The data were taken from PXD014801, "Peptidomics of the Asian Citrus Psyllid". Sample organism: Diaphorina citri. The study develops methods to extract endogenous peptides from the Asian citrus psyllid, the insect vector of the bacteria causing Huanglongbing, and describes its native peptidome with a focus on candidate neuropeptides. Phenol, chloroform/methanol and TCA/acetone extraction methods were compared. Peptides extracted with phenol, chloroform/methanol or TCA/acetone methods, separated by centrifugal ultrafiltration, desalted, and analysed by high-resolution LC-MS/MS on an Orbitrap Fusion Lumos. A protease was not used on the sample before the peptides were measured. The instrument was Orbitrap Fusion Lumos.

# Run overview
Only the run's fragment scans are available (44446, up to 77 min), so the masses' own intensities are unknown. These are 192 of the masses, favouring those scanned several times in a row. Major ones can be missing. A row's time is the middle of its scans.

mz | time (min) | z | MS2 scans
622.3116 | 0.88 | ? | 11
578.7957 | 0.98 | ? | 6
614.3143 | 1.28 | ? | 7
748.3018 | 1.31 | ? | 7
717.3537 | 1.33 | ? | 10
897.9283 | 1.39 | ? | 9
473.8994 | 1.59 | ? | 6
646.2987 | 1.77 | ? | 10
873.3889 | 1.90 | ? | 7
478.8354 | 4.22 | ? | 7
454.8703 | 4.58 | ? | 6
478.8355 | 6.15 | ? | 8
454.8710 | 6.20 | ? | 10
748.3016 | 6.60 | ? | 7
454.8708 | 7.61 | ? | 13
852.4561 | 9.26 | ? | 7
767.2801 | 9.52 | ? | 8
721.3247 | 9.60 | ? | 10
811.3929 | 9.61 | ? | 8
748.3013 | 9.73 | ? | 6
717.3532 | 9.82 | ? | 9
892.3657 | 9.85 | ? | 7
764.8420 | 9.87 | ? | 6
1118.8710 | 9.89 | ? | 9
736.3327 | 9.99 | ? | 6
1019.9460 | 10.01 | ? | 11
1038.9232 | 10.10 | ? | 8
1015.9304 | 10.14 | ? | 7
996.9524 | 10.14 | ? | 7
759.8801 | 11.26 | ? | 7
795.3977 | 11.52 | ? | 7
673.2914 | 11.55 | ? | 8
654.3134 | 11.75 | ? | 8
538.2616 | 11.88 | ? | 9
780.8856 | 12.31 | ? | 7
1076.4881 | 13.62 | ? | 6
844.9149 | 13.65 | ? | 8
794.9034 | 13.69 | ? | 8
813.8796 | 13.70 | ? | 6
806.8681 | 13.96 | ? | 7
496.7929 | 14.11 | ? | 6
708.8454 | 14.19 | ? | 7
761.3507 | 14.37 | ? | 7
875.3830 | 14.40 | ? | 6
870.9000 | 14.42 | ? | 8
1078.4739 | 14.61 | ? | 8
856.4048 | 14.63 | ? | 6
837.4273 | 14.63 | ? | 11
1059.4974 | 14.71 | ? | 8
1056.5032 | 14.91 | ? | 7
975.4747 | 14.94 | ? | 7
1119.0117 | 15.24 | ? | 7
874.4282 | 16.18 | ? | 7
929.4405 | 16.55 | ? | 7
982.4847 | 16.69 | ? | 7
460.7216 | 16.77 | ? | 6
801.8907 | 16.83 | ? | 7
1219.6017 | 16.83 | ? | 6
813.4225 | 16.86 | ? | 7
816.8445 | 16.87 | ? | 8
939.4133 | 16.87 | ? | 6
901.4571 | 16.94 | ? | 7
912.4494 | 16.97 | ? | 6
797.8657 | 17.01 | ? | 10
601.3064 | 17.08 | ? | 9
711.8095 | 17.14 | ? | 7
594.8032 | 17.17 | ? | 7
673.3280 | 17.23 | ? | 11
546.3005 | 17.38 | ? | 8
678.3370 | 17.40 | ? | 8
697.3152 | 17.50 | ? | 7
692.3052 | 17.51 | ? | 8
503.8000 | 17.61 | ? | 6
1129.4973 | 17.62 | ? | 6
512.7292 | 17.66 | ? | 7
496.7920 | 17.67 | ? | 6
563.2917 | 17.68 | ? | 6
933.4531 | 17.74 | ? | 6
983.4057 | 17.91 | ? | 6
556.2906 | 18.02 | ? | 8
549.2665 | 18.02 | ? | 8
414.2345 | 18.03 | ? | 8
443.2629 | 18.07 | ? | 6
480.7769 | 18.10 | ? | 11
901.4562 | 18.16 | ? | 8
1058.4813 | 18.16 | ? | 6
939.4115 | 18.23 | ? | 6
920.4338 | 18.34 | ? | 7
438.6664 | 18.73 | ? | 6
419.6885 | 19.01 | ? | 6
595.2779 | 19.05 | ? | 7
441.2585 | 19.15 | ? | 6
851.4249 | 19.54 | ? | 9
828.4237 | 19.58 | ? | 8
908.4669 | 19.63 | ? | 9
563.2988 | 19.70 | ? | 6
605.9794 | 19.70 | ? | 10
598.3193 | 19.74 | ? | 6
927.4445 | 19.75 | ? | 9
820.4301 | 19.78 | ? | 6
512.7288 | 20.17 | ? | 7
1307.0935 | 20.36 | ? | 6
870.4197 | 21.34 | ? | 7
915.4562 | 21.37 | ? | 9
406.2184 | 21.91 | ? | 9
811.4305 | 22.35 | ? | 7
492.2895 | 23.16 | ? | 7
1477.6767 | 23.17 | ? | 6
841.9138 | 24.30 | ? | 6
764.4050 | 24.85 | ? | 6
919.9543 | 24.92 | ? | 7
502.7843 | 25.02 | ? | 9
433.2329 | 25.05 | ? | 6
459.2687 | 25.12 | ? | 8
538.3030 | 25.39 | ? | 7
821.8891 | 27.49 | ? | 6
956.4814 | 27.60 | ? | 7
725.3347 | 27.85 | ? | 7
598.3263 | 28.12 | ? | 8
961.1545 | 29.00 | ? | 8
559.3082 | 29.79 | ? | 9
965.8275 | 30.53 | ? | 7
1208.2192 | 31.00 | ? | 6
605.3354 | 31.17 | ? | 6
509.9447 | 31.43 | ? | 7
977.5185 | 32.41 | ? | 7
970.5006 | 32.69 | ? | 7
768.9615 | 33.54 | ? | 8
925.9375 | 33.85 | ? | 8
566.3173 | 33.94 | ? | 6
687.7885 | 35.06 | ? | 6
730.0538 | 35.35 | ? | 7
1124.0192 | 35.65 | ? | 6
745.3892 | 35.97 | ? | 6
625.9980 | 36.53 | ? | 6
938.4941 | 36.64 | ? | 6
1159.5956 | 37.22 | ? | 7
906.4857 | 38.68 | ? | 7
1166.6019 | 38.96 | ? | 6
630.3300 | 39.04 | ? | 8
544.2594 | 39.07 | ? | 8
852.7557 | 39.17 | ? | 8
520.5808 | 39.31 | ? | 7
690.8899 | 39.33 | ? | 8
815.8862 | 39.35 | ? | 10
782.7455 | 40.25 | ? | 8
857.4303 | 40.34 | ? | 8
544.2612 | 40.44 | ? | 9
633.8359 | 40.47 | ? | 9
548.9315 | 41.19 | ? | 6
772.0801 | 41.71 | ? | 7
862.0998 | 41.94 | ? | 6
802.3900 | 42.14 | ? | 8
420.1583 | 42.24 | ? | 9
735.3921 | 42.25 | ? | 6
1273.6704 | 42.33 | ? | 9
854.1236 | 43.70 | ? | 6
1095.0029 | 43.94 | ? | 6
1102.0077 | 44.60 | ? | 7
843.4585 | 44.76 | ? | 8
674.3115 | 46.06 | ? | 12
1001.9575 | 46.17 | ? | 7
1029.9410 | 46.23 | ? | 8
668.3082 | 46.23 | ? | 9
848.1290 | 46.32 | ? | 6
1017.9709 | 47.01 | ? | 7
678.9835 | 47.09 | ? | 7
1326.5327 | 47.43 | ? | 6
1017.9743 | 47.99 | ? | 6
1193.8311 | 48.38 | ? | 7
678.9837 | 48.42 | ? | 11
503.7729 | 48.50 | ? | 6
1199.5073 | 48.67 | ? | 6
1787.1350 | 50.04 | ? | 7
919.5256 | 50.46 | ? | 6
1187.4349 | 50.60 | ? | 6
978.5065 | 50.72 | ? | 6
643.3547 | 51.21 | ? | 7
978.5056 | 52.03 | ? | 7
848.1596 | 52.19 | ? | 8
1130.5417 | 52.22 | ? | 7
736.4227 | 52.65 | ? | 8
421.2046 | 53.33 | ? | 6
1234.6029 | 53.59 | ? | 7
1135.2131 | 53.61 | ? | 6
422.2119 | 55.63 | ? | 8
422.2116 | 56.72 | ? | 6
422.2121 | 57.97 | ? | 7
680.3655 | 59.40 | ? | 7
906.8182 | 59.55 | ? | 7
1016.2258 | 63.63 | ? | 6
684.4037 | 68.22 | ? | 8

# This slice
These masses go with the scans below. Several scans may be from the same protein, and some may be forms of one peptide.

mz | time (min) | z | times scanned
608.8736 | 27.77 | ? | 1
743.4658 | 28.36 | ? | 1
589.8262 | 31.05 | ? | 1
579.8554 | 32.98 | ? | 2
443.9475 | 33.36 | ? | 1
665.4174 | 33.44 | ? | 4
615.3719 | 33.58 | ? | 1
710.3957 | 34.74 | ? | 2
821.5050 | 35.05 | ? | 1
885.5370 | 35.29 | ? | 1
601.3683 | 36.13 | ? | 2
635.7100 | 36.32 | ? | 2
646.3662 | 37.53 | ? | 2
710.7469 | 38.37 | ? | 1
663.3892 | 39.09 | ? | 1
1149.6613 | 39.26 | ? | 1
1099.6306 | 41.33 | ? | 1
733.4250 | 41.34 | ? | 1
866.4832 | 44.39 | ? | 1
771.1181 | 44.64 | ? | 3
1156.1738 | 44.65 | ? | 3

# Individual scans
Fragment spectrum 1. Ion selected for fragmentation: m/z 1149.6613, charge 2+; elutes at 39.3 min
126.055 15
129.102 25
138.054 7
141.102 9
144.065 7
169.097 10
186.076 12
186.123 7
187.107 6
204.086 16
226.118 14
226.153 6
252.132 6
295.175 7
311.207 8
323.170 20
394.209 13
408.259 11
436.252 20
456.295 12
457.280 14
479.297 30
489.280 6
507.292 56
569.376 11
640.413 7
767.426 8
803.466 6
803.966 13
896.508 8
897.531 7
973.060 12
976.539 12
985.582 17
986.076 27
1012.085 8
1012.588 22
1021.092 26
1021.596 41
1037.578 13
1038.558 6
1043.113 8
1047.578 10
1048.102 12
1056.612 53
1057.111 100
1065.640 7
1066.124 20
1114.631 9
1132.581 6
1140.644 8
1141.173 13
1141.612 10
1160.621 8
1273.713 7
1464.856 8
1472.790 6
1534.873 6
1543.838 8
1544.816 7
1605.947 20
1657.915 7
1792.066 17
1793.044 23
Match: APGPALPKEDALLQAALGKKAAPA
Posterior probability: 0.98
Explained peaks: y2 at 187.107, y5 at 457.280, y18^2 at 896.508, b2 at 169.097, b3 at 226.118, b4 at 323.170, b5 at 394.209, b6 at 507.292, b12 at 1160.621, b13 at 1273.713, b15 at 1472.790, b16 at 1543.838, b20^2 at 985.582, b21^2 at 1021.092, b22^2 at 1056.612, y22-NH3^2 at 1057.111, b6-H2O at 489.280, b21-H2O^2 at 1012.085, b21-NH3^2 at 1012.588, b22-NH3^2 at 1048.102, a2 at 141.102, a4 at 295.175, a6 at 479.297, prec-H2O^2 at 1140.644, internal GK at 186.123, internal PK at 226.153, internal PGP at 252.132, internal PGPAL at 436.252, b20^2 13C at 986.076, b21^2 13C at 1021.596

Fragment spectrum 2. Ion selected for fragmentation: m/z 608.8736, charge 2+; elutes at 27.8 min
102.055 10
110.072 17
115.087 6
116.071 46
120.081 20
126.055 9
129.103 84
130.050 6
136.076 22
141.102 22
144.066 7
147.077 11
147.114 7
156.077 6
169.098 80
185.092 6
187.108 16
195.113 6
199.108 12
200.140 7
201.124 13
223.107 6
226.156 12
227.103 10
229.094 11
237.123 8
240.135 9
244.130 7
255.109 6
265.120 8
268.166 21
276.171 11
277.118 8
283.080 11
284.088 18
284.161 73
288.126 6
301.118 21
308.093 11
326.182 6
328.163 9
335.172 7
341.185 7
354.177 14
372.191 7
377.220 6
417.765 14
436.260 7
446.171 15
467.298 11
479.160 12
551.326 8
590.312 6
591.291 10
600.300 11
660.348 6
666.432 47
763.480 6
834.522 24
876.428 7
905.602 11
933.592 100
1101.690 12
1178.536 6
Match: KKAAPAVPAVPAP
Posterior probability: 0.98
Explained peaks: y1 at 116.071, y2 at 187.108, y3 at 284.161, y6 at 551.326, b7 at 666.432, b8 at 763.480, b9 at 834.522, b9^2 at 417.765, b10 at 933.592, b10^2 at 467.298, b12 at 1101.690, y2-H2O at 169.098, internal AAP at 240.135, internal PAV at 268.166, internal PAVPA at 436.260

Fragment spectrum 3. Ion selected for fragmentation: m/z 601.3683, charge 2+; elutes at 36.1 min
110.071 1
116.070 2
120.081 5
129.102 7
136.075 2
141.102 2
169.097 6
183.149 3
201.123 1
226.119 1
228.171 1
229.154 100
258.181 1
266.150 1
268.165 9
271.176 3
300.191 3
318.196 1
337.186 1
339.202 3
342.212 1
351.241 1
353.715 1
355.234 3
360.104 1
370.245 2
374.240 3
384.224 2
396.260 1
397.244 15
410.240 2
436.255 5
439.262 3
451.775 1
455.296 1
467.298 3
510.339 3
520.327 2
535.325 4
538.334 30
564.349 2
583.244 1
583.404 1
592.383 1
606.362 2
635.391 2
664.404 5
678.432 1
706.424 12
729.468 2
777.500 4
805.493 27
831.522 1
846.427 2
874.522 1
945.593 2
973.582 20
Match: KAAPAVPAVPAPI
Posterior probability: 0.99
Explained peaks: y2 at 229.154, y3 at 300.191, y4 at 397.244, y7 at 664.404, b3 at 271.176, b5 at 439.262, b6 at 538.334, b7 at 635.391, b7^2 at 318.196, b8 at 706.424, b8^2 at 353.715, b9 at 805.493, b10^2 at 451.775, b11 at 973.582, b6-H2O at 520.327, a6 at 510.339, a8 at 678.432, a9 at 777.500, a11 at 945.593, internal AP-CO at 141.102, internal AP at 169.097, internal PAP at 266.150, internal PAV at 268.165, internal APAV at 339.202, internal PAVPA at 436.255, internal PAVPAV at 535.325

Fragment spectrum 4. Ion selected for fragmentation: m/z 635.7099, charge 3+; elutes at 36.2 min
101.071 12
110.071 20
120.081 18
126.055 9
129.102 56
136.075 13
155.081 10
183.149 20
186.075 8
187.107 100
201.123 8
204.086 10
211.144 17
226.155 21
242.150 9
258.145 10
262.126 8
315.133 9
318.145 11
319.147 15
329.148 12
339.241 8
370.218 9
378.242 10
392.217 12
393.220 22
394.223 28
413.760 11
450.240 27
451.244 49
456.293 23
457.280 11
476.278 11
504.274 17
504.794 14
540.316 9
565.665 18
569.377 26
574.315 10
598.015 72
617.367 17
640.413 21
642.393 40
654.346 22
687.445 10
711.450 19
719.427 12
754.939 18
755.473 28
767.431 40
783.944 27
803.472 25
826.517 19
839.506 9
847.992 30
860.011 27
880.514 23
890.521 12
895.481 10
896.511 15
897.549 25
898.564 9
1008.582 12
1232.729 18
Relative to scan 1, this peptide measures about 393.20 Da lighter. Shared peaks include scan 1's y2, y5 and y18^2. Moved by the same mass, divided by the ion's charge: that scan's b12 to 767.431 (b7 here), b13 to 880.514 (b8 here), b22^2 to 860.011 (b17^2 here).
Match: LPKEDALLQAALGKKAAPA
Posterior probability: 0.99
Explained peaks: y2 at 187.107, y3 at 258.145, y5 at 457.280, y7 at 642.393, y8 at 755.473, y8^2 at 378.242, y9 at 826.517, y9^2 at 413.760, y10 at 897.549, y15^2 at 719.427, y16^2 at 783.944, y17^2 at 847.992, y17^3 at 565.665, y18^2 at 896.511, y18^3 at 598.015, b2 at 211.144, b3 at 339.241, b6 at 654.346, b7 at 767.431, b8 at 880.514, b9 at 1008.582, b9^2 at 504.794, b10^2 at 540.316, b17^2 at 860.011, a2 at 183.149, internal PK at 226.155, internal LQ at 242.150, immonium Q at 101.071

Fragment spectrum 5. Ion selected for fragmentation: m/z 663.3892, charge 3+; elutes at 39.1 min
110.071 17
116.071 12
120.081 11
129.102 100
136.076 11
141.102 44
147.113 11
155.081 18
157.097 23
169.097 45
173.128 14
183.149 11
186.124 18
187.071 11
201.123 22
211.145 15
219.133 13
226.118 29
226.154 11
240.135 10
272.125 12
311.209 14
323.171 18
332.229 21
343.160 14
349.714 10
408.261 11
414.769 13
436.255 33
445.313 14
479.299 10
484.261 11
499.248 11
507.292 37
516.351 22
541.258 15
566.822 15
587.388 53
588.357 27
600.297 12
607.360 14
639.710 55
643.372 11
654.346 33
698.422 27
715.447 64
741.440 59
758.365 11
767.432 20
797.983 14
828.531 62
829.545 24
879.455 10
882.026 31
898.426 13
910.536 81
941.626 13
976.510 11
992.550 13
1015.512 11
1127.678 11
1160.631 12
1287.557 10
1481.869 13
Against scan 1, the neutral mass is about 310.16 Da lighter. Recurring here: scan 1's b2, b3, b4, b6 and b12. Shifted by that mass, divided by the ion's charge: scan 1's y5 to 147.113 (y1 here), y18^2 to 741.440 (y14^2 here).
Match: APGPALPKEDALLQAALGKK
Posterior probability: 0.99
Explained peaks: y1 at 147.113, y3 at 332.229, y4 at 445.313, y5 at 516.351, y6 at 587.388, y7 at 715.447, y8 at 828.531, y8^2 at 414.769, y11 at 1127.678, y14 at 1481.869, y14^2 at 741.440, y15^2 at 797.983, y17^2 at 882.026, y18^2 at 910.536, y18^3 at 607.360, y19^3 at 639.710, b2 at 169.097, b3 at 226.118, b4 at 323.171, b6 at 507.292, b10 at 976.510, b12 at 1160.631, y1-H2O at 129.102, y7-NH3 at 698.422, y7-NH3^2 at 349.714, a2 at 141.102, a6 at 479.299, internal PG at 155.081, internal LP-CO at 183.149, internal GK at 186.124, internal DA at 187.071, internal LP at 211.145, internal PK at 226.154, internal PGPAL at 436.255, internal PKEDA at 541.258, internal PKEDAL at 654.346

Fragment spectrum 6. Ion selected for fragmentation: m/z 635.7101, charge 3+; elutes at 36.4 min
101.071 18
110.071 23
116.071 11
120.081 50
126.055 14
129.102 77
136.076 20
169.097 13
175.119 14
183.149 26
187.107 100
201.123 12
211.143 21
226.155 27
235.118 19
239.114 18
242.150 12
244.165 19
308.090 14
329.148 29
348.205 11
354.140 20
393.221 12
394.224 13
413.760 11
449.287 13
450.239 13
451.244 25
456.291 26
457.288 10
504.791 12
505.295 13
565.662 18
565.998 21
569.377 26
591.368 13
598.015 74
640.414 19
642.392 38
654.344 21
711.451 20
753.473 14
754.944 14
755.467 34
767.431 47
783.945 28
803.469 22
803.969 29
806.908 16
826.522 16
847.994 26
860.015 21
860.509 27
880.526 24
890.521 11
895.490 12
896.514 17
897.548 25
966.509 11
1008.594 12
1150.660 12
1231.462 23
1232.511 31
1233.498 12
The same precursor as scan 4 and at about the same time. Shared peaks include scan 4's y9, y9^2, y10, y16^2, y17^2, y17^3, y18^2 and y18^3.
Match: LPKEDALLQAALGKKAAPA
Posterior probability: 0.99
Explained peaks: y2 at 187.107, y7 at 642.392, y8 at 755.467, y9 at 826.522, y9^2 at 413.760, y10 at 897.548, y10^2 at 449.287, y16^2 at 783.945, y17^2 at 847.994, y17^3 at 565.662, y18^2 at 896.514, y18^3 at 598.015, b2 at 211.143, b6 at 654.344, b7 at 767.431, b8 at 880.526, b9^2 at 504.791, b11 at 1150.660, b17^2 at 860.015, y2-H2O at 169.097, y11-NH3 at 1008.594, a2 at 183.149, internal ALG at 242.150, immonium Q at 101.071, b9^2 13C at 505.295, y17^3 13C at 565.998

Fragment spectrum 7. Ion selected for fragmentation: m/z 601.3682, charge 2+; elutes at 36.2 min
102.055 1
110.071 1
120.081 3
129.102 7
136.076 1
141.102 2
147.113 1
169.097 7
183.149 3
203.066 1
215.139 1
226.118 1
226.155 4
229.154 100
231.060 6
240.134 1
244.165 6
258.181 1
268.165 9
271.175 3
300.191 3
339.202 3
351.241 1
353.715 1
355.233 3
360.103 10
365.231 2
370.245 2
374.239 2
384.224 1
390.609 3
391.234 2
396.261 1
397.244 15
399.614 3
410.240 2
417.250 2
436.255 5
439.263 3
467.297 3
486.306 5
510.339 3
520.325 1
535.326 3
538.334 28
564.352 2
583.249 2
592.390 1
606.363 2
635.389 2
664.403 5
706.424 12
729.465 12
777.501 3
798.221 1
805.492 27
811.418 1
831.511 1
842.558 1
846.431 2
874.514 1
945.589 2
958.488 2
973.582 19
The same precursor as scan 3 and at about the same time. Recurring here: scan 3's b8, b8^2, b9, b11, y2, y3, y4 and y7.
Match: KAAPAVPAVPAPI
Posterior probability: 0.99
Explained peaks: y2 at 229.154, y3 at 300.191, y4 at 397.244, y7 at 664.403, b3 at 271.175, b5 at 439.263, b6 at 538.334, b7 at 635.389, b8 at 706.424, b8^2 at 353.715, b9 at 805.492, b11 at 973.582, b6-H2O at 520.325, a6 at 510.339, a9 at 777.501, a11 at 945.589, internal AP-CO at 141.102, internal AP at 169.097, internal AAP at 240.134, internal PAV at 268.165, internal APAV at 339.202, internal PAVPA at 436.255, internal PAVPAV at 535.326

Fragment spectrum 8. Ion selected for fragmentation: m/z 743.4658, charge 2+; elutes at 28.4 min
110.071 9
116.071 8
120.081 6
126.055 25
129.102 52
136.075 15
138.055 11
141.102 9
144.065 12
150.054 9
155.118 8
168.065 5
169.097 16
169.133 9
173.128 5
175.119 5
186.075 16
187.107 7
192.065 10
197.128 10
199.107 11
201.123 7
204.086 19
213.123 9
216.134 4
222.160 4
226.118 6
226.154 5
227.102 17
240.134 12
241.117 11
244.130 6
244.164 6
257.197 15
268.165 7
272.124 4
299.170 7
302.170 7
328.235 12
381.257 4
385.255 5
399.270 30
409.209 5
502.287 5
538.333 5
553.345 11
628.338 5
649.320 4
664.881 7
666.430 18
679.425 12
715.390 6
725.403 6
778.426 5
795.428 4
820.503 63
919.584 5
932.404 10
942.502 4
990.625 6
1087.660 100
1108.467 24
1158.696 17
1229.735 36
Compared with scan 2, the neutral mass is about 269.18 Da heavier. Recurring here: scan 2's b7. Shifted by that mass: that scan's y1 to 385.255 (y3 here), y3 to 553.345 (y5 here), y6 to 820.503 (y8 here).
Match: KKAAPAVPAVPAPIR
Posterior probability: 0.99
Explained peaks: y1 at 175.119, y3 at 385.255, y5 at 553.345, y8 at 820.503, y11 at 1087.660, y12 at 1158.696, y13 at 1229.735, y14^2 at 679.425, b2 at 257.197, b3 at 328.235, b4 at 399.270, b7 at 666.430, b4-H2O at 381.257, internal AP-CO at 141.102, internal AP at 169.097, internal VP-CO at 169.133, internal VP at 197.128, internal AAP at 240.134, internal PAV at 268.165

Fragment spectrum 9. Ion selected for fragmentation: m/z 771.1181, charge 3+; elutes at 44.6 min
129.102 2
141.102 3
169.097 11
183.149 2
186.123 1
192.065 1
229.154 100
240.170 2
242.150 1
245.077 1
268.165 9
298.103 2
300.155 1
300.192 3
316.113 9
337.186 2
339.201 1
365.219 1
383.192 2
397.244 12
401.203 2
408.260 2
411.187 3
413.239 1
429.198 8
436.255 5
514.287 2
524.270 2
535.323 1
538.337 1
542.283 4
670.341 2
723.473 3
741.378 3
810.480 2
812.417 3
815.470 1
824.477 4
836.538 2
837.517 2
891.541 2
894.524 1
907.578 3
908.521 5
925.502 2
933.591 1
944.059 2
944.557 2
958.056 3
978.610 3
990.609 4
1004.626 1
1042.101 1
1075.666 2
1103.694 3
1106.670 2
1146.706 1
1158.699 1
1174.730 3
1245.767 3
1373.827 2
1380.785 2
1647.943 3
Against scan 3, the neutral mass is about 1109.61 Da heavier. The peaks in common include that scan's y2, y3 and y4. Shifted by that mass, divided by the ion's charge: that scan's b3 to 1380.785 (b14 here), b6 to 1647.943 (b17 here), b8^2 to 908.521 (b19^2 here).
Match: EDALLQAALGKKAAPAVPAVPAPI
Posterior probability: 0.99
Explained peaks: y2 at 229.154, y3 at 300.192, y4 at 397.244, b2 at 245.077, b3 at 316.113, b4 at 429.198, b5 at 542.283, b6 at 670.341, b7 at 741.378, b8 at 812.417, b9 at 925.502, b14 at 1380.785, b17 at 1647.943, b17^2 at 824.477, b19^2 at 908.521, b20^2 at 958.056, b22^2 at 1042.101, b3-H2O at 298.103, b4-H2O at 411.187, b5-H2O at 524.270, b17-H2O^2 at 815.470, a4 at 401.203, a5 at 514.287, internal AP-CO at 141.102, internal AP at 169.097, internal GK at 186.123, internal LQ at 242.150, internal PAV at 268.165, internal DAL at 300.155, internal APAV at 339.201, internal PAVP at 365.219, internal DALL at 413.239, internal PAVPA at 436.255, internal PAVPAV at 535.323

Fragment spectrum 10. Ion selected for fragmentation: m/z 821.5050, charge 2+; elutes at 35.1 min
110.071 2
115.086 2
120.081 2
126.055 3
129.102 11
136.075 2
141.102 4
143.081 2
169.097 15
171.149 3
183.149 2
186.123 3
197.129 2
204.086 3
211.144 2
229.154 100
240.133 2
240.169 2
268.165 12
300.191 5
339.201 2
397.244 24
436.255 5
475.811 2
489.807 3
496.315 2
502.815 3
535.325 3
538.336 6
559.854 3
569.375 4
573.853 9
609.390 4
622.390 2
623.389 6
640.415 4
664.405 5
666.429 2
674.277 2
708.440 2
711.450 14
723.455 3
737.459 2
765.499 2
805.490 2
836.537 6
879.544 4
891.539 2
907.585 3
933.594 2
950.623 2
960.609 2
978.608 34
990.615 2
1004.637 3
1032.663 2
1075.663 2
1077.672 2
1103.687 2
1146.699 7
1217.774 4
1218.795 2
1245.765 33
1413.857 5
Relative to scan 3, the neutral mass is about 440.27 Da heavier. Recurring here: that scan's y2, y3, y4 and y7. Moved by the same mass, divided by the ion's charge: scan 3's b3 to 711.450 (b8 here), b5 to 879.544 (b10 here), b6 to 978.608 (b11 here), b7 to 1075.663 (b12 here), b7^2 to 538.336 (b12^2 here).
Match: AALGKKAAPAVPAVPAPI
Posterior probability: 0.99
Explained peaks: y2 at 229.154, y3 at 300.191, y4 at 397.244, y5 at 496.315, y7 at 664.405, b2 at 143.081, b6 at 569.375, b7 at 640.415, b8 at 711.450, b10 at 879.544, b11 at 978.608, b11^2 at 489.807, b12 at 1075.663, b12^2 at 538.336, b13 at 1146.699, b13^2 at 573.853, b14 at 1245.765, b14^2 at 623.389, b16 at 1413.857, y2-H2O at 211.144, b11-H2O at 960.609, a2 at 115.086, a14 at 1217.774, internal AP-CO at 141.102, internal AP at 169.097, internal GK at 186.123, internal VP at 197.129, internal AAP at 240.133, internal PAV at 268.165, internal APAV at 339.201, internal PAVPA at 436.255, internal PAVPAV at 535.325

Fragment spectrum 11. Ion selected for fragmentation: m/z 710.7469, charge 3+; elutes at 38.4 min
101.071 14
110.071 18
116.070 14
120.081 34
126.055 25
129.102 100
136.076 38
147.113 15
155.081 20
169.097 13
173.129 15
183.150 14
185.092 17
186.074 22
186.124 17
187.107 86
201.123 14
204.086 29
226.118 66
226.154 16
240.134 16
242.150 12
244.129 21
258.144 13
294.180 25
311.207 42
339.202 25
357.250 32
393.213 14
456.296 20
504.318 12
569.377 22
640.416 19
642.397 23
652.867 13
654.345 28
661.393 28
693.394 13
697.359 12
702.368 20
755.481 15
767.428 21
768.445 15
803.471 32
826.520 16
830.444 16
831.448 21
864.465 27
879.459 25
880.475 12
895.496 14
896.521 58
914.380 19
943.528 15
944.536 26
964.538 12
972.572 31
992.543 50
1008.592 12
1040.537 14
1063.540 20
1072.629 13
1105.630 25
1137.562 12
Against scan 1, the neutral mass is about 168.09 Da lighter. Shared peaks include scan 1's y2 and y18^2. Moved by the same mass: that scan's b4 to 155.081 (b2 here), b5 to 226.118 (b3 here), b6 to 339.202 (b4 here), b12 to 992.543 (b10 here), b13 to 1105.630 (b11 here).
Match: GPALPKEDALLQAALGKKAAPA
Posterior probability: 0.99
Explained peaks: y2 at 187.107, y3 at 258.144, y7 at 642.397, y8 at 755.481, y9 at 826.520, y18^2 at 896.521, b2 at 155.081, b3 at 226.118, b4 at 339.202, b7 at 693.394, b9 at 879.459, b10 at 992.543, b11 at 1105.630, b13^2 at 652.867, b20^2 at 972.572, y2-H2O at 169.097, y3-H2O at 240.134, y11-NH3 at 1008.592, y19-NH3^2 at 944.536, a4 at 311.207, internal ALG at 242.150, internal PKEDAL at 654.345, immonium Q at 101.071

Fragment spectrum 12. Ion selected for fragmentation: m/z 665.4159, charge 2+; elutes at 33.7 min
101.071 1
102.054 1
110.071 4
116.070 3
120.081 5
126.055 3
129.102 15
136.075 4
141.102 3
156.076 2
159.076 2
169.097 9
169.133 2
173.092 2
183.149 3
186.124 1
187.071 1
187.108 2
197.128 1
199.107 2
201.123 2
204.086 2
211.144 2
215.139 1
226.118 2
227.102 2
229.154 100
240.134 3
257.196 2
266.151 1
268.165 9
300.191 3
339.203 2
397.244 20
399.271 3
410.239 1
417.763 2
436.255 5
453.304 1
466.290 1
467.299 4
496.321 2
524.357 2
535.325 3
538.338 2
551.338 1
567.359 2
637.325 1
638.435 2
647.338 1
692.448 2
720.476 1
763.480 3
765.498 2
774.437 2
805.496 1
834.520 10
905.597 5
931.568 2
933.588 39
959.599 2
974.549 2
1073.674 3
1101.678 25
Relative to scan 2, this peptide measures about 113.08 Da heavier. The peaks in common include scan 2's b8, b9, b9^2, b10, b10^2 and b12. Moved by the same mass: that scan's y1 to 229.154 (y2 here), y2 to 300.191 (y3 here), y3 to 397.244 (y4 here).
Match: KKAAPAVPAVPAPI
Posterior probability: 0.99
Explained peaks: y2 at 229.154, y3 at 300.191, y4 at 397.244, y10 at 931.568, b2 at 257.196, b4 at 399.271, b5 at 496.321, b6 at 567.359, b8 at 763.480, b9 at 834.520, b9^2 at 417.763, b10 at 933.588, b10^2 at 467.299, b12 at 1101.678, b12^2 at 551.338, y2-H2O at 211.144, a10 at 905.597, internal AP-CO at 141.102, internal AP at 169.097, internal VP-CO at 169.133, internal VP at 197.128, internal AAP at 240.134, internal PAP at 266.151, internal PAV at 268.165, internal APAV at 339.203, internal PAVPA at 436.255, internal PAVPAV at 535.325

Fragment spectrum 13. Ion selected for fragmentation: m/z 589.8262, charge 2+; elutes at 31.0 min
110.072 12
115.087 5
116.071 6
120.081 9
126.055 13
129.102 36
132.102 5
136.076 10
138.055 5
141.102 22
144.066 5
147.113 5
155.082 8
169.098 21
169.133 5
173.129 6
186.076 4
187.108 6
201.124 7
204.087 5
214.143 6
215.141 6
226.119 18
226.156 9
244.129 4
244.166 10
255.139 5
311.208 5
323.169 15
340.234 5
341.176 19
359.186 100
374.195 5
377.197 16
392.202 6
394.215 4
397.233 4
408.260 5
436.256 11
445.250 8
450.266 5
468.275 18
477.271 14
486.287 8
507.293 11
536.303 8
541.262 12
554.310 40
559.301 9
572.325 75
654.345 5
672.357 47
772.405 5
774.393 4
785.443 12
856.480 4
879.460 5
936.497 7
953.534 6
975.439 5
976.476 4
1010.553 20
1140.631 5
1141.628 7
Compared with scan 5, this peptide measures about 809.51 Da lighter. The peaks in common include that scan's b2, b3, b4 and b6. Moved by the same mass, divided by the ion's charge: that scan's y14 to 672.357 (y6 here), y17^2 to 477.271 (y9^2 here).
Match: APGPALPKEDAL
Posterior probability: 0.99
Explained peaks: y1 at 132.102, y6 at 672.357, y7 at 785.443, y8 at 856.480, y9 at 953.534, y9^2 at 477.271, y10 at 1010.553, y11^2 at 554.310, b2 at 169.098, b3 at 226.119, b4 at 323.169, b6 at 507.293, y6-H2O at 654.345, y9-NH3 at 936.497, a2 at 141.102, internal PGPAL at 436.256, internal PKEDA at 541.262

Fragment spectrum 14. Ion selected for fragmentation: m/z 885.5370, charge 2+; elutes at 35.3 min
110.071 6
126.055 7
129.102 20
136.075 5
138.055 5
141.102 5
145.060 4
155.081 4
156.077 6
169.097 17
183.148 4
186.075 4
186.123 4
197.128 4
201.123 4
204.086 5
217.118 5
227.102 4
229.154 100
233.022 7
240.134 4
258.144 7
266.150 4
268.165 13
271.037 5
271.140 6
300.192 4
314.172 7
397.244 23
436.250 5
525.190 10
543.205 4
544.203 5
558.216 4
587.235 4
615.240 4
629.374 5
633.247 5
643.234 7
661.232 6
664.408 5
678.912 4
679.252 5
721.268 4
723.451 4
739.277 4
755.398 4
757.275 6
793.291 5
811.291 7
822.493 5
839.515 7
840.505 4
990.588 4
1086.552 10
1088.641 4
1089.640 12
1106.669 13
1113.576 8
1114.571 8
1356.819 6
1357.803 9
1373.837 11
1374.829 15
Against scan 10, the neutral mass is about 128.06 Da heavier. The peaks in common include scan 10's y2, y3, y4 and y7. Moved by the same mass: that scan's b2 to 271.140 (b3 here), b8 to 839.515 (b9 here), b11 to 1106.669 (b12 here), b14 to 1373.837 (b15 here).
Match: QAALGKKAAPAVPAVPAPI
Posterior probability: 0.90
Explained peaks: y2 at 229.154, y3 at 300.192, y4 at 397.244, y7 at 664.408, b3 at 271.140, b9 at 839.515, b12 at 1106.669, b15 at 1373.837, b9-NH3 at 822.493, b11-NH3 at 990.588, b12-NH3 at 1089.640, b14-NH3^2 at 629.374, b15-NH3 at 1356.819, b15-NH3^2 at 678.912, internal AP-CO at 141.102, internal AP at 169.097, internal GK at 186.123, internal VP at 197.128, internal AAP at 240.134, internal PAP at 266.150, internal PAV at 268.165, b15 13C at 1374.829

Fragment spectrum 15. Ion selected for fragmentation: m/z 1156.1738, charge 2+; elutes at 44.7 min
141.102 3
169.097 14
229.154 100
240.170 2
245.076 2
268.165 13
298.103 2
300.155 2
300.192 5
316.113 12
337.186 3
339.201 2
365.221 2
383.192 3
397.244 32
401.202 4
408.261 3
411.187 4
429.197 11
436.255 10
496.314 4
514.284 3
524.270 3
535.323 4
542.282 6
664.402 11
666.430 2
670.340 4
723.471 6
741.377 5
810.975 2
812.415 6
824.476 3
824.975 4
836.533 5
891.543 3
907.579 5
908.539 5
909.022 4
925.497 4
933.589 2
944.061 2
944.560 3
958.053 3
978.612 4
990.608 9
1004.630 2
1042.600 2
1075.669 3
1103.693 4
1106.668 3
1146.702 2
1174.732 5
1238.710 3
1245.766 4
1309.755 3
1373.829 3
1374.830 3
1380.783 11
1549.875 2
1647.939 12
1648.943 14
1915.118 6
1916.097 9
Same neutral mass as scan 9, at another charge and at about the same time. Shared peaks include that scan's b9, b14, b17, b17^2, b20^2, y2, y3 and y4.
Match: EDALLQAALGKKAAPAVPAVPAPI
Posterior probability: 0.99
Explained peaks: y2 at 229.154, y3 at 300.192, y4 at 397.244, y5 at 496.314, y7 at 664.402, b2 at 245.076, b3 at 316.113, b4 at 429.197, b5 at 542.282, b6 at 670.340, b7 at 741.377, b8 at 812.415, b9 at 925.497, b12 at 1238.710, b13 at 1309.755, b14 at 1380.783, b17 at 1647.939, b17^2 at 824.476, b20^2 at 958.053, b3-H2O at 298.103, b4-H2O at 411.187, b5-H2O at 524.270, a4 at 401.202, a5 at 514.284, internal AP-CO at 141.102, internal AP at 169.097, internal PAV at 268.165, internal DAL at 300.155, internal APAV at 339.201, internal PAVP at 365.221, internal PAVPA at 436.255, internal PAVPAV at 535.323, b17^2 13C at 824.975, b17 13C at 1648.943

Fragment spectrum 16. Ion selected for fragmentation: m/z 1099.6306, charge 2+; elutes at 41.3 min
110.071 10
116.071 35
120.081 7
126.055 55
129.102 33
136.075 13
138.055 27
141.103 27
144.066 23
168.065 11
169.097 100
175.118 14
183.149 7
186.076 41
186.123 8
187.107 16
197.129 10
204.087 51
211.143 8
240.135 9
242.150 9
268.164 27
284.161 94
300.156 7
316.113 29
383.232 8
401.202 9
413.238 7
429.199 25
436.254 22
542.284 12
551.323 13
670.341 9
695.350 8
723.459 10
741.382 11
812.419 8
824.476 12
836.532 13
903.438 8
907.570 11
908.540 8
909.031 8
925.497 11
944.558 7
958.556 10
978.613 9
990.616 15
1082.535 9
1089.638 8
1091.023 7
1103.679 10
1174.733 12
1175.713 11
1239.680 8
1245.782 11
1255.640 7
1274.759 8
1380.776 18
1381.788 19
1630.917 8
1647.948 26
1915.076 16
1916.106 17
Compared with scan 9, this peptide measures about 113.09 Da lighter. Recurring here: that scan's b5, b6, b7, b8, b9, b14, b17 and b17^2. Moved by the same mass: that scan's y2 to 116.071 (y1 here), y3 to 187.107 (y2 here), y4 to 284.161 (y3 here).
Match: EDALLQAALGKKAAPAVPAVPAP
Posterior probability: 0.95
Explained peaks: y1 at 116.071, y2 at 187.107, y3 at 284.161, y4 at 383.232, y6 at 551.323, b3 at 316.113, b4 at 429.199, b5 at 542.284, b6 at 670.341, b7 at 741.382, b8 at 812.419, b9 at 925.497, b14 at 1380.776, b17 at 1647.948, b17^2 at 824.476, b20 at 1915.076, y2-H2O at 169.097, b17-NH3 at 1630.917, a4 at 401.202, internal AAP at 240.135, internal ALG at 242.150, internal PAV at 268.164, internal DAL at 300.156, internal DALL at 413.238, internal PAVPA at 436.254, b14 13C at 1381.788

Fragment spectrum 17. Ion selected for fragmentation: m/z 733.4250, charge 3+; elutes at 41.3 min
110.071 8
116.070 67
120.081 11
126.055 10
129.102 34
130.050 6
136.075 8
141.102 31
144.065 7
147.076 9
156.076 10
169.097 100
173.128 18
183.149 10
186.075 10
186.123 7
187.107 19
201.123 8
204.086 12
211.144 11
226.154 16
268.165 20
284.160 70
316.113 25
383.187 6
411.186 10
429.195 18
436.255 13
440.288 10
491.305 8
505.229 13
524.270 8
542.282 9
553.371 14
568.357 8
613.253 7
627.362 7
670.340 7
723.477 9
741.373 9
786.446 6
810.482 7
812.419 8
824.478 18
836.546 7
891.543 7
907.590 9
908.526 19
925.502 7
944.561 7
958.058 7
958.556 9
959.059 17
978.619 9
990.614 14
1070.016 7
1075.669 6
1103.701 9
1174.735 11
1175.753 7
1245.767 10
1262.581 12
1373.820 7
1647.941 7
Same neutral mass as scan 16, in a different charge state and at about the same time. The peaks in common include that scan's b7, b8, b9, b17, b17^2, y1, y2 and y3.
Match: EDALLQAALGKKAAPAVPAVPAP
Posterior probability: 0.99
Explained peaks: y1 at 116.070, y2 at 187.107, y3 at 284.160, b3 at 316.113, b4 at 429.195, b5 at 542.282, b6 at 670.340, b7 at 741.373, b8 at 812.419, b9 at 925.502, b17 at 1647.941, b17^2 at 824.478, b19^2 at 908.526, b20^2 at 958.058, y2-H2O at 169.097, b4-H2O at 411.186, b5-H2O at 524.270, internal PAV at 268.165, internal PAVPA at 436.255, b20^2 13C at 958.556, b20^2 13C2 at 959.059

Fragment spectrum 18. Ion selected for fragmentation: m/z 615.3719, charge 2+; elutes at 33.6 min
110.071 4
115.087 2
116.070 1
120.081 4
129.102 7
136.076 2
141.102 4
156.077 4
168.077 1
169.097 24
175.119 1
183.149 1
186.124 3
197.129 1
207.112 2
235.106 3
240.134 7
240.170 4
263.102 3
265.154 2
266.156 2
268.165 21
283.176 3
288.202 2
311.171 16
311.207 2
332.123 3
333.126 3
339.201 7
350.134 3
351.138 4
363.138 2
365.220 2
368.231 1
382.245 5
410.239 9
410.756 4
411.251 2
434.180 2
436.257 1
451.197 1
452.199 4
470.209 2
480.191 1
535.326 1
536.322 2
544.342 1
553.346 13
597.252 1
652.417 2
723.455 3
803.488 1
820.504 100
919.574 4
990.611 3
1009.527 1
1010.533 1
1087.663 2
Relative to scan 8, this peptide measures about 256.19 Da lighter. The peaks in common include that scan's y1, y5, y8 and y11. Shifted by that mass: that scan's b7 to 410.239 (b5 here).
Match: AAPAVPAVPAPIR
Posterior probability: 0.99
Explained peaks: y1 at 175.119, y2 at 288.202, y5 at 553.346, y6 at 652.417, y7 at 723.455, y8 at 820.504, y8^2 at 410.756, y9 at 919.574, y10 at 990.611, y11 at 1087.663, b3 at 240.134, b4 at 311.171, b5 at 410.239, y3-NH3 at 368.231, y5-NH3 at 536.322, a2 at 115.087, a4 at 283.176, a5 at 382.245, internal AP-CO at 141.102, internal AP at 169.097, internal VP at 197.129, internal PAV at 268.165, internal APAV at 339.201, internal PAVP at 365.220, internal PAVPA at 436.257, internal PAVPAV at 535.326

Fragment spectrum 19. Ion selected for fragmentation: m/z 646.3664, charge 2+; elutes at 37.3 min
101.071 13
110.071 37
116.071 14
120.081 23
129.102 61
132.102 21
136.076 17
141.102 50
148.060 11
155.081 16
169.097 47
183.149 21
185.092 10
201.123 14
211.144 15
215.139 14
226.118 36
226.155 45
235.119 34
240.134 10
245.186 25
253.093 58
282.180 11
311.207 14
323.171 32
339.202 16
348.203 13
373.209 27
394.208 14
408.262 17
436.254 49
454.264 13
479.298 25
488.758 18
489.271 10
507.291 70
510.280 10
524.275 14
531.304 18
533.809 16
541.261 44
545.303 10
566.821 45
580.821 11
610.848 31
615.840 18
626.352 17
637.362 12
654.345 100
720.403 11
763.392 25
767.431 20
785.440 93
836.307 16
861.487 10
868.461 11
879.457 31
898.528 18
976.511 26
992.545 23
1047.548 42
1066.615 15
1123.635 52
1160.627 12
Against scan 13, this peptide measures about 113.08 Da heavier. The peaks in common include scan 13's b2, b3, b4, b6 and y1. Moved by the same mass, divided by the ion's charge: that scan's y6 to 785.440 (y7 here), y7 to 898.528 (y8 here), y9 to 1066.615 (y10 here), y9^2 to 533.809 (y10^2 here), y10 to 1123.635 (y11 here).
Match: APGPALPKEDALL
Posterior probability: 0.99
Explained peaks: y1 at 132.102, y2 at 245.186, y7 at 785.440, y8 at 898.528, y10 at 1066.615, y10^2 at 533.809, y11 at 1123.635, y12^2 at 610.848, b2 at 169.097, b3 at 226.118, b4 at 323.171, b5 at 394.208, b6 at 507.291, b9 at 861.487, b10 at 976.511, b10^2 at 488.758, b11 at 1047.548, b11^2 at 524.275, b12 at 1160.627, b12^2 at 580.821, y7-H2O at 767.431, a2 at 141.102, a6 at 479.298, prec-H2O^2 at 637.362, internal PG at 155.081, internal LP-CO at 183.149, internal LP at 211.144, internal PK at 226.155, internal PAL at 282.180, internal GPAL at 339.202, internal PGPAL at 436.254, internal PKEDA at 541.261, internal PKEDAL at 654.345

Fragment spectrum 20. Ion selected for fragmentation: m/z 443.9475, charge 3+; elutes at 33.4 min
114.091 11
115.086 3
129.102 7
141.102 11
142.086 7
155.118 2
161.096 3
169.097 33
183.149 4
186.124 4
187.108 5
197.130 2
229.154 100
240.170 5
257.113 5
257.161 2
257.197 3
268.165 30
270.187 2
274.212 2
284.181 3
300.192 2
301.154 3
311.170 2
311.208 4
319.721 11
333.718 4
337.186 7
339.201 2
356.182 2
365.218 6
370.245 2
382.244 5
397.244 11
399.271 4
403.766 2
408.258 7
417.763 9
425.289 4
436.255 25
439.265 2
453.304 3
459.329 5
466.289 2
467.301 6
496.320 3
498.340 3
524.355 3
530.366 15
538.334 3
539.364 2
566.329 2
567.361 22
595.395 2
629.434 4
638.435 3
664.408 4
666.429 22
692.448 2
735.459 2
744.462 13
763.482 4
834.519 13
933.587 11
The same neutral mass as scan 12, in a different charge state and at about the same time. Shared peaks include that scan's b8, b9, b9^2, b10, b10^2, y2, y3 and y4.
Match: KKAAPAVPAVPAPI
Posterior probability: 0.99
Explained peaks: y2 at 229.154, y3 at 300.192, y4 at 397.244, y7 at 664.408, b2 at 257.197, b2^2 at 129.102, b4 at 399.271, b5 at 496.320, b6 at 567.361, b6^2 at 284.181, b7 at 666.429, b7^2 at 333.718, b8 at 763.482, b8^2 at 382.244, b9 at 834.519, b9^2 at 417.763, b10 at 933.587, b10^2 at 467.301, y1-H2O at 114.091, b2-NH3 at 240.170, b3-NH3 at 311.208, a6 at 539.364, a7 at 638.435, internal AP-CO at 141.102, internal AP at 169.097, internal VP at 197.130, internal PAV at 268.165, internal AAPA at 311.170, internal APAV at 339.201, internal PAVP at 365.218, internal PAVPA at 436.255

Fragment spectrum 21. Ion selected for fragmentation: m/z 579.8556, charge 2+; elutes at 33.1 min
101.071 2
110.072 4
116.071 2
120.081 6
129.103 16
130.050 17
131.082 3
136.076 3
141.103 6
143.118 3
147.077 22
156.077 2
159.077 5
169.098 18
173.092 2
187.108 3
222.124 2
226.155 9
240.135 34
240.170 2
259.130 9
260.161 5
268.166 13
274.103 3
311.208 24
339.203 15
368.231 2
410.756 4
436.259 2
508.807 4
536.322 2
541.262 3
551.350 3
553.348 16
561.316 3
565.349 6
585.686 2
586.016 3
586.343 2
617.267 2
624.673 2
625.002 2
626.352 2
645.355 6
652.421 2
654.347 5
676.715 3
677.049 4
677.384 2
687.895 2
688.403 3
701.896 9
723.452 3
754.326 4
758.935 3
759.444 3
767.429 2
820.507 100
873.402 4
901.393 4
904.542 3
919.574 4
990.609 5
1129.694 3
Compared with scan 18, the neutral mass is about 71.03 Da lighter. Recurring here: that scan's y5, y6, y7, y8, y8^2, y9 and y10. Shifted by that mass: that scan's b3 to 169.098 (b2 here), b4 to 240.135 (b3 here), b5 to 339.203 (b4 here).
Match: APAVPAVPAPIR
Posterior probability: 0.98
Explained peaks: y5 at 553.348, y6 at 652.421, y7 at 723.452, y8 at 820.507, y8^2 at 410.756, y9 at 919.574, y10 at 990.609, b2 at 169.098, b3 at 240.135, b4 at 339.203, b5 at 436.259, y3-NH3 at 368.231, y5-NH3 at 536.322, b3-H2O at 222.124, a2 at 141.103, a4 at 311.208, internal PAV at 268.166

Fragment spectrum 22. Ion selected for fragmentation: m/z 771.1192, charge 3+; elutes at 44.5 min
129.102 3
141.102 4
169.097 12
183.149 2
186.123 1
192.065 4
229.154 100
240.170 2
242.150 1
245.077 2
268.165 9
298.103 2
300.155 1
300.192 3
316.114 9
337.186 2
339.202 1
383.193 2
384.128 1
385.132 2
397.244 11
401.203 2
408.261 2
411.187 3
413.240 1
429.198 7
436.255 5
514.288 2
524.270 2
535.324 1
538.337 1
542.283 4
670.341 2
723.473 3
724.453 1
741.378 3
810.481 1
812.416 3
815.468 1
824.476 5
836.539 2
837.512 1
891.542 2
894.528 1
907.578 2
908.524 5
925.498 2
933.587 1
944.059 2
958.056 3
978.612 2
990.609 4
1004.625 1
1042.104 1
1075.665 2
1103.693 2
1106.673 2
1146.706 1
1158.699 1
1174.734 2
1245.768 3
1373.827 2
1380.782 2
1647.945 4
The same neutral mass as scan 15, at another charge and at about the same time. Recurring here: scan 15's b9, b14, b17, b17^2, b20^2, y2, y3 and y4.
Match: EDALLQAALGKKAAPAVPAVPAPI
Posterior probability: 0.99
Explained peaks: y2 at 229.154, y3 at 300.192, y4 at 397.244, b2 at 245.077, b3 at 316.114, b4 at 429.198, b5 at 542.283, b6 at 670.341, b7 at 741.378, b8 at 812.416, b9 at 925.498, b14 at 1380.782, b17 at 1647.945, b17^2 at 824.476, b19^2 at 908.524, b20^2 at 958.056, b22^2 at 1042.104, b3-H2O at 298.103, b4-H2O at 411.187, b5-H2O at 524.270, b17-H2O^2 at 815.468, a4 at 401.203, a5 at 514.288, internal AP-CO at 141.102, internal AP at 169.097, internal GK at 186.123, internal LQ at 242.150, internal PAV at 268.165, internal DAL at 300.155, internal APAV at 339.202, internal DALL at 413.240, internal PAVPA at 436.255, internal PAVPAV at 535.324

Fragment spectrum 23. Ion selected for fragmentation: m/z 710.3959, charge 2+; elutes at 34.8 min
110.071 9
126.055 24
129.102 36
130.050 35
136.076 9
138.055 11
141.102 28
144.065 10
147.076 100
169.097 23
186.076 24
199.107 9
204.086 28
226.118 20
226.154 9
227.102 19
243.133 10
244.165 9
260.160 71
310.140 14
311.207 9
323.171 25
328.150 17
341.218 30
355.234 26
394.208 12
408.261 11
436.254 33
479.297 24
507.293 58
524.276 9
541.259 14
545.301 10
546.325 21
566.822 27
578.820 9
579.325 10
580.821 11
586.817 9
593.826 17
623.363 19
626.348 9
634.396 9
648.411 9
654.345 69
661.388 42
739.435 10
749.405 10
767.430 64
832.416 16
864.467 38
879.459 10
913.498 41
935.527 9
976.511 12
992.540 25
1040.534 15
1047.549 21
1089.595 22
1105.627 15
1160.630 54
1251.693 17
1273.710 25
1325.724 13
Relative to scan 19, the neutral mass is about 128.06 Da heavier. The peaks in common include scan 19's b4, b5, b6, b10, b11, b11^2, b12 and b12^2. Moved by the same mass: scan 19's y1 to 260.160 (y2 here), y7 to 913.498 (y8 here), y11 to 1251.693 (y12 here).
Match: APGPALPKEDALLQ
Posterior probability: 0.99
Explained peaks: y1 at 147.076, y2 at 260.160, y8 at 913.498, y12 at 1251.693, y12^2 at 626.348, b2 at 169.097, b3 at 226.118, b4 at 323.171, b5 at 394.208, b6 at 507.293, b10 at 976.511, b11 at 1047.549, b11^2 at 524.276, b12 at 1160.630, b12^2 at 580.821, b13 at 1273.710, y1-NH3 at 130.050, y2-NH3 at 243.133, y3-H2O at 355.234, a2 at 141.102, a6 at 479.297, internal PK at 226.154, internal PGPAL at 436.254, internal PKEDA at 541.259, internal PKEDAL at 654.345

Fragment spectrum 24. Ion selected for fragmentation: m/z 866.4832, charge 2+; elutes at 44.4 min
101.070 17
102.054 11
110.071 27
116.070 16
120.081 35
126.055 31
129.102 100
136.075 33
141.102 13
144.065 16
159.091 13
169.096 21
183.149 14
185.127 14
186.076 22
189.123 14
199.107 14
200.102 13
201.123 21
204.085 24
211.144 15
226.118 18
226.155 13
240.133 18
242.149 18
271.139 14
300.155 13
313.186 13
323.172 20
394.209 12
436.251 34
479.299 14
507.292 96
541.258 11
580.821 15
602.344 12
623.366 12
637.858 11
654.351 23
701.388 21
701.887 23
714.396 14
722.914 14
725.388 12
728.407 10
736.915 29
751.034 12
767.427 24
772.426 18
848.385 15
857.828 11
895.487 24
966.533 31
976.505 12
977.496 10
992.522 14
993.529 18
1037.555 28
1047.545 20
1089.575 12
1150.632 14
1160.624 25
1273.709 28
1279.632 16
Against scan 5, this peptide measures about 256.19 Da lighter. Recurring here: that scan's b2, b3, b4, b6, b10 and b12. Moved by the same mass: that scan's y4 to 189.123 (y2 here).
Match: APGPALPKEDALLQAALG
Posterior probability: 0.99
Explained peaks: y2 at 189.123, b2 at 169.096, b3 at 226.118, b4 at 323.172, b5 at 394.209, b6 at 507.292, b10 at 976.505, b11 at 1047.545, b12 at 1160.624, b12^2 at 580.821, b13 at 1273.709, b14^2 at 701.388, b15^2 at 736.915, b16^2 at 772.426, y3-H2O at 242.149, y4-H2O at 313.186, a2 at 141.102, a6 at 479.299, internal QAA at 271.139, internal DAL at 300.155, internal PGPAL at 436.251, internal PKEDA at 541.258, immonium Q at 101.070, immonium E at 102.054, b14^2 13C at 701.887

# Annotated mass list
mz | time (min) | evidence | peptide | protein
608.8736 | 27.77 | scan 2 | KKAAPAVPAVPAP | Predicted GPI-anchored protein 58 (A0A1S4EQ87)
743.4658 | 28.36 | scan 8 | KKAAPAVPAVPAPIR | Predicted GPI-anchored protein 58 (A0A1S4EQ87)
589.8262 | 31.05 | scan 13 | APGPALPKEDAL | Predicted GPI-anchored protein 58 (A0A1S4EQ87)
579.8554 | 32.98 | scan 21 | APAVPAVPAPIR | Predicted GPI-anchored protein 58 (A0A1S4EQ87)
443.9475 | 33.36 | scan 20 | KKAAPAVPAVPAPI | Predicted GPI-anchored protein 58 (A0A1S4EQ87)
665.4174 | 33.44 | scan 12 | KKAAPAVPAVPAPI | Predicted GPI-anchored protein 58 (A0A1S4EQ87)
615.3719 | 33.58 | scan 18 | AAPAVPAVPAPIR | Predicted GPI-anchored protein 58 (A0A1S4EQ87)
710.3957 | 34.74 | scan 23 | APGPALPKEDALLQ | Predicted GPI-anchored protein 58 (A0A1S4EQ87)
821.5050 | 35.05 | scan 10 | AALGKKAAPAVPAVPAPI | Predicted GPI-anchored protein 58 (A0A1S4EQ87)
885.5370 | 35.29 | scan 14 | QAALGKKAAPAVPAVPAPI | Predicted GPI-anchored protein 58 (A0A1S4EQ87)
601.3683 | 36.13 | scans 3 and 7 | KAAPAVPAVPAPI | Predicted GPI-anchored protein 58 (A0A1S4EQ87)
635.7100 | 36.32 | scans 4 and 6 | LPKEDALLQAALGKKAAPA | Predicted GPI-anchored protein 58 (A0A1S4EQ87)
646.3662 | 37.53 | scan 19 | APGPALPKEDALL | Predicted GPI-anchored protein 58 (A0A1S4EQ87)
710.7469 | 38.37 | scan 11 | GPALPKEDALLQAALGKKAAPA | Predicted GPI-anchored protein 58 (A0A1S4EQ87)
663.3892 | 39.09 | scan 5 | APGPALPKEDALLQAALGKK | Predicted GPI-anchored protein 58 (A0A1S4EQ87)
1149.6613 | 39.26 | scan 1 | APGPALPKEDALLQAALGKKAAPA | Predicted GPI-anchored protein 58 (A0A1S4EQ87)
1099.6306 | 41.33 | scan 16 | EDALLQAALGKKAAPAVPAVPAP | Predicted GPI-anchored protein 58 (A0A1S4EQ87)
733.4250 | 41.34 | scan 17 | EDALLQAALGKKAAPAVPAVPAP | Predicted GPI-anchored protein 58 (A0A1S4EQ87)
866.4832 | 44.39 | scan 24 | APGPALPKEDALLQAALG | Predicted GPI-anchored protein 58 (A0A1S4EQ87)
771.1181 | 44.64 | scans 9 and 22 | EDALLQAALGKKAAPAVPAVPAPI | Predicted GPI-anchored protein 58 (A0A1S4EQ87)
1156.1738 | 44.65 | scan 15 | EDALLQAALGKKAAPAVPAVPAPI | Predicted GPI-anchored protein 58 (A0A1S4EQ87)

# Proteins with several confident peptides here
- Scans 1, 2, 3, 4, 5, 6, 7, 8, 9, 10, 11, 12, 13, 14, 15, 16, 17, 18, 19, 20, 21, 22, 23 and 24: 18 peptides of Predicted GPI-anchored protein 58 (LOC103521595, A0A1S4EQ87). These scans cover residues 131-163 of its 163 residues.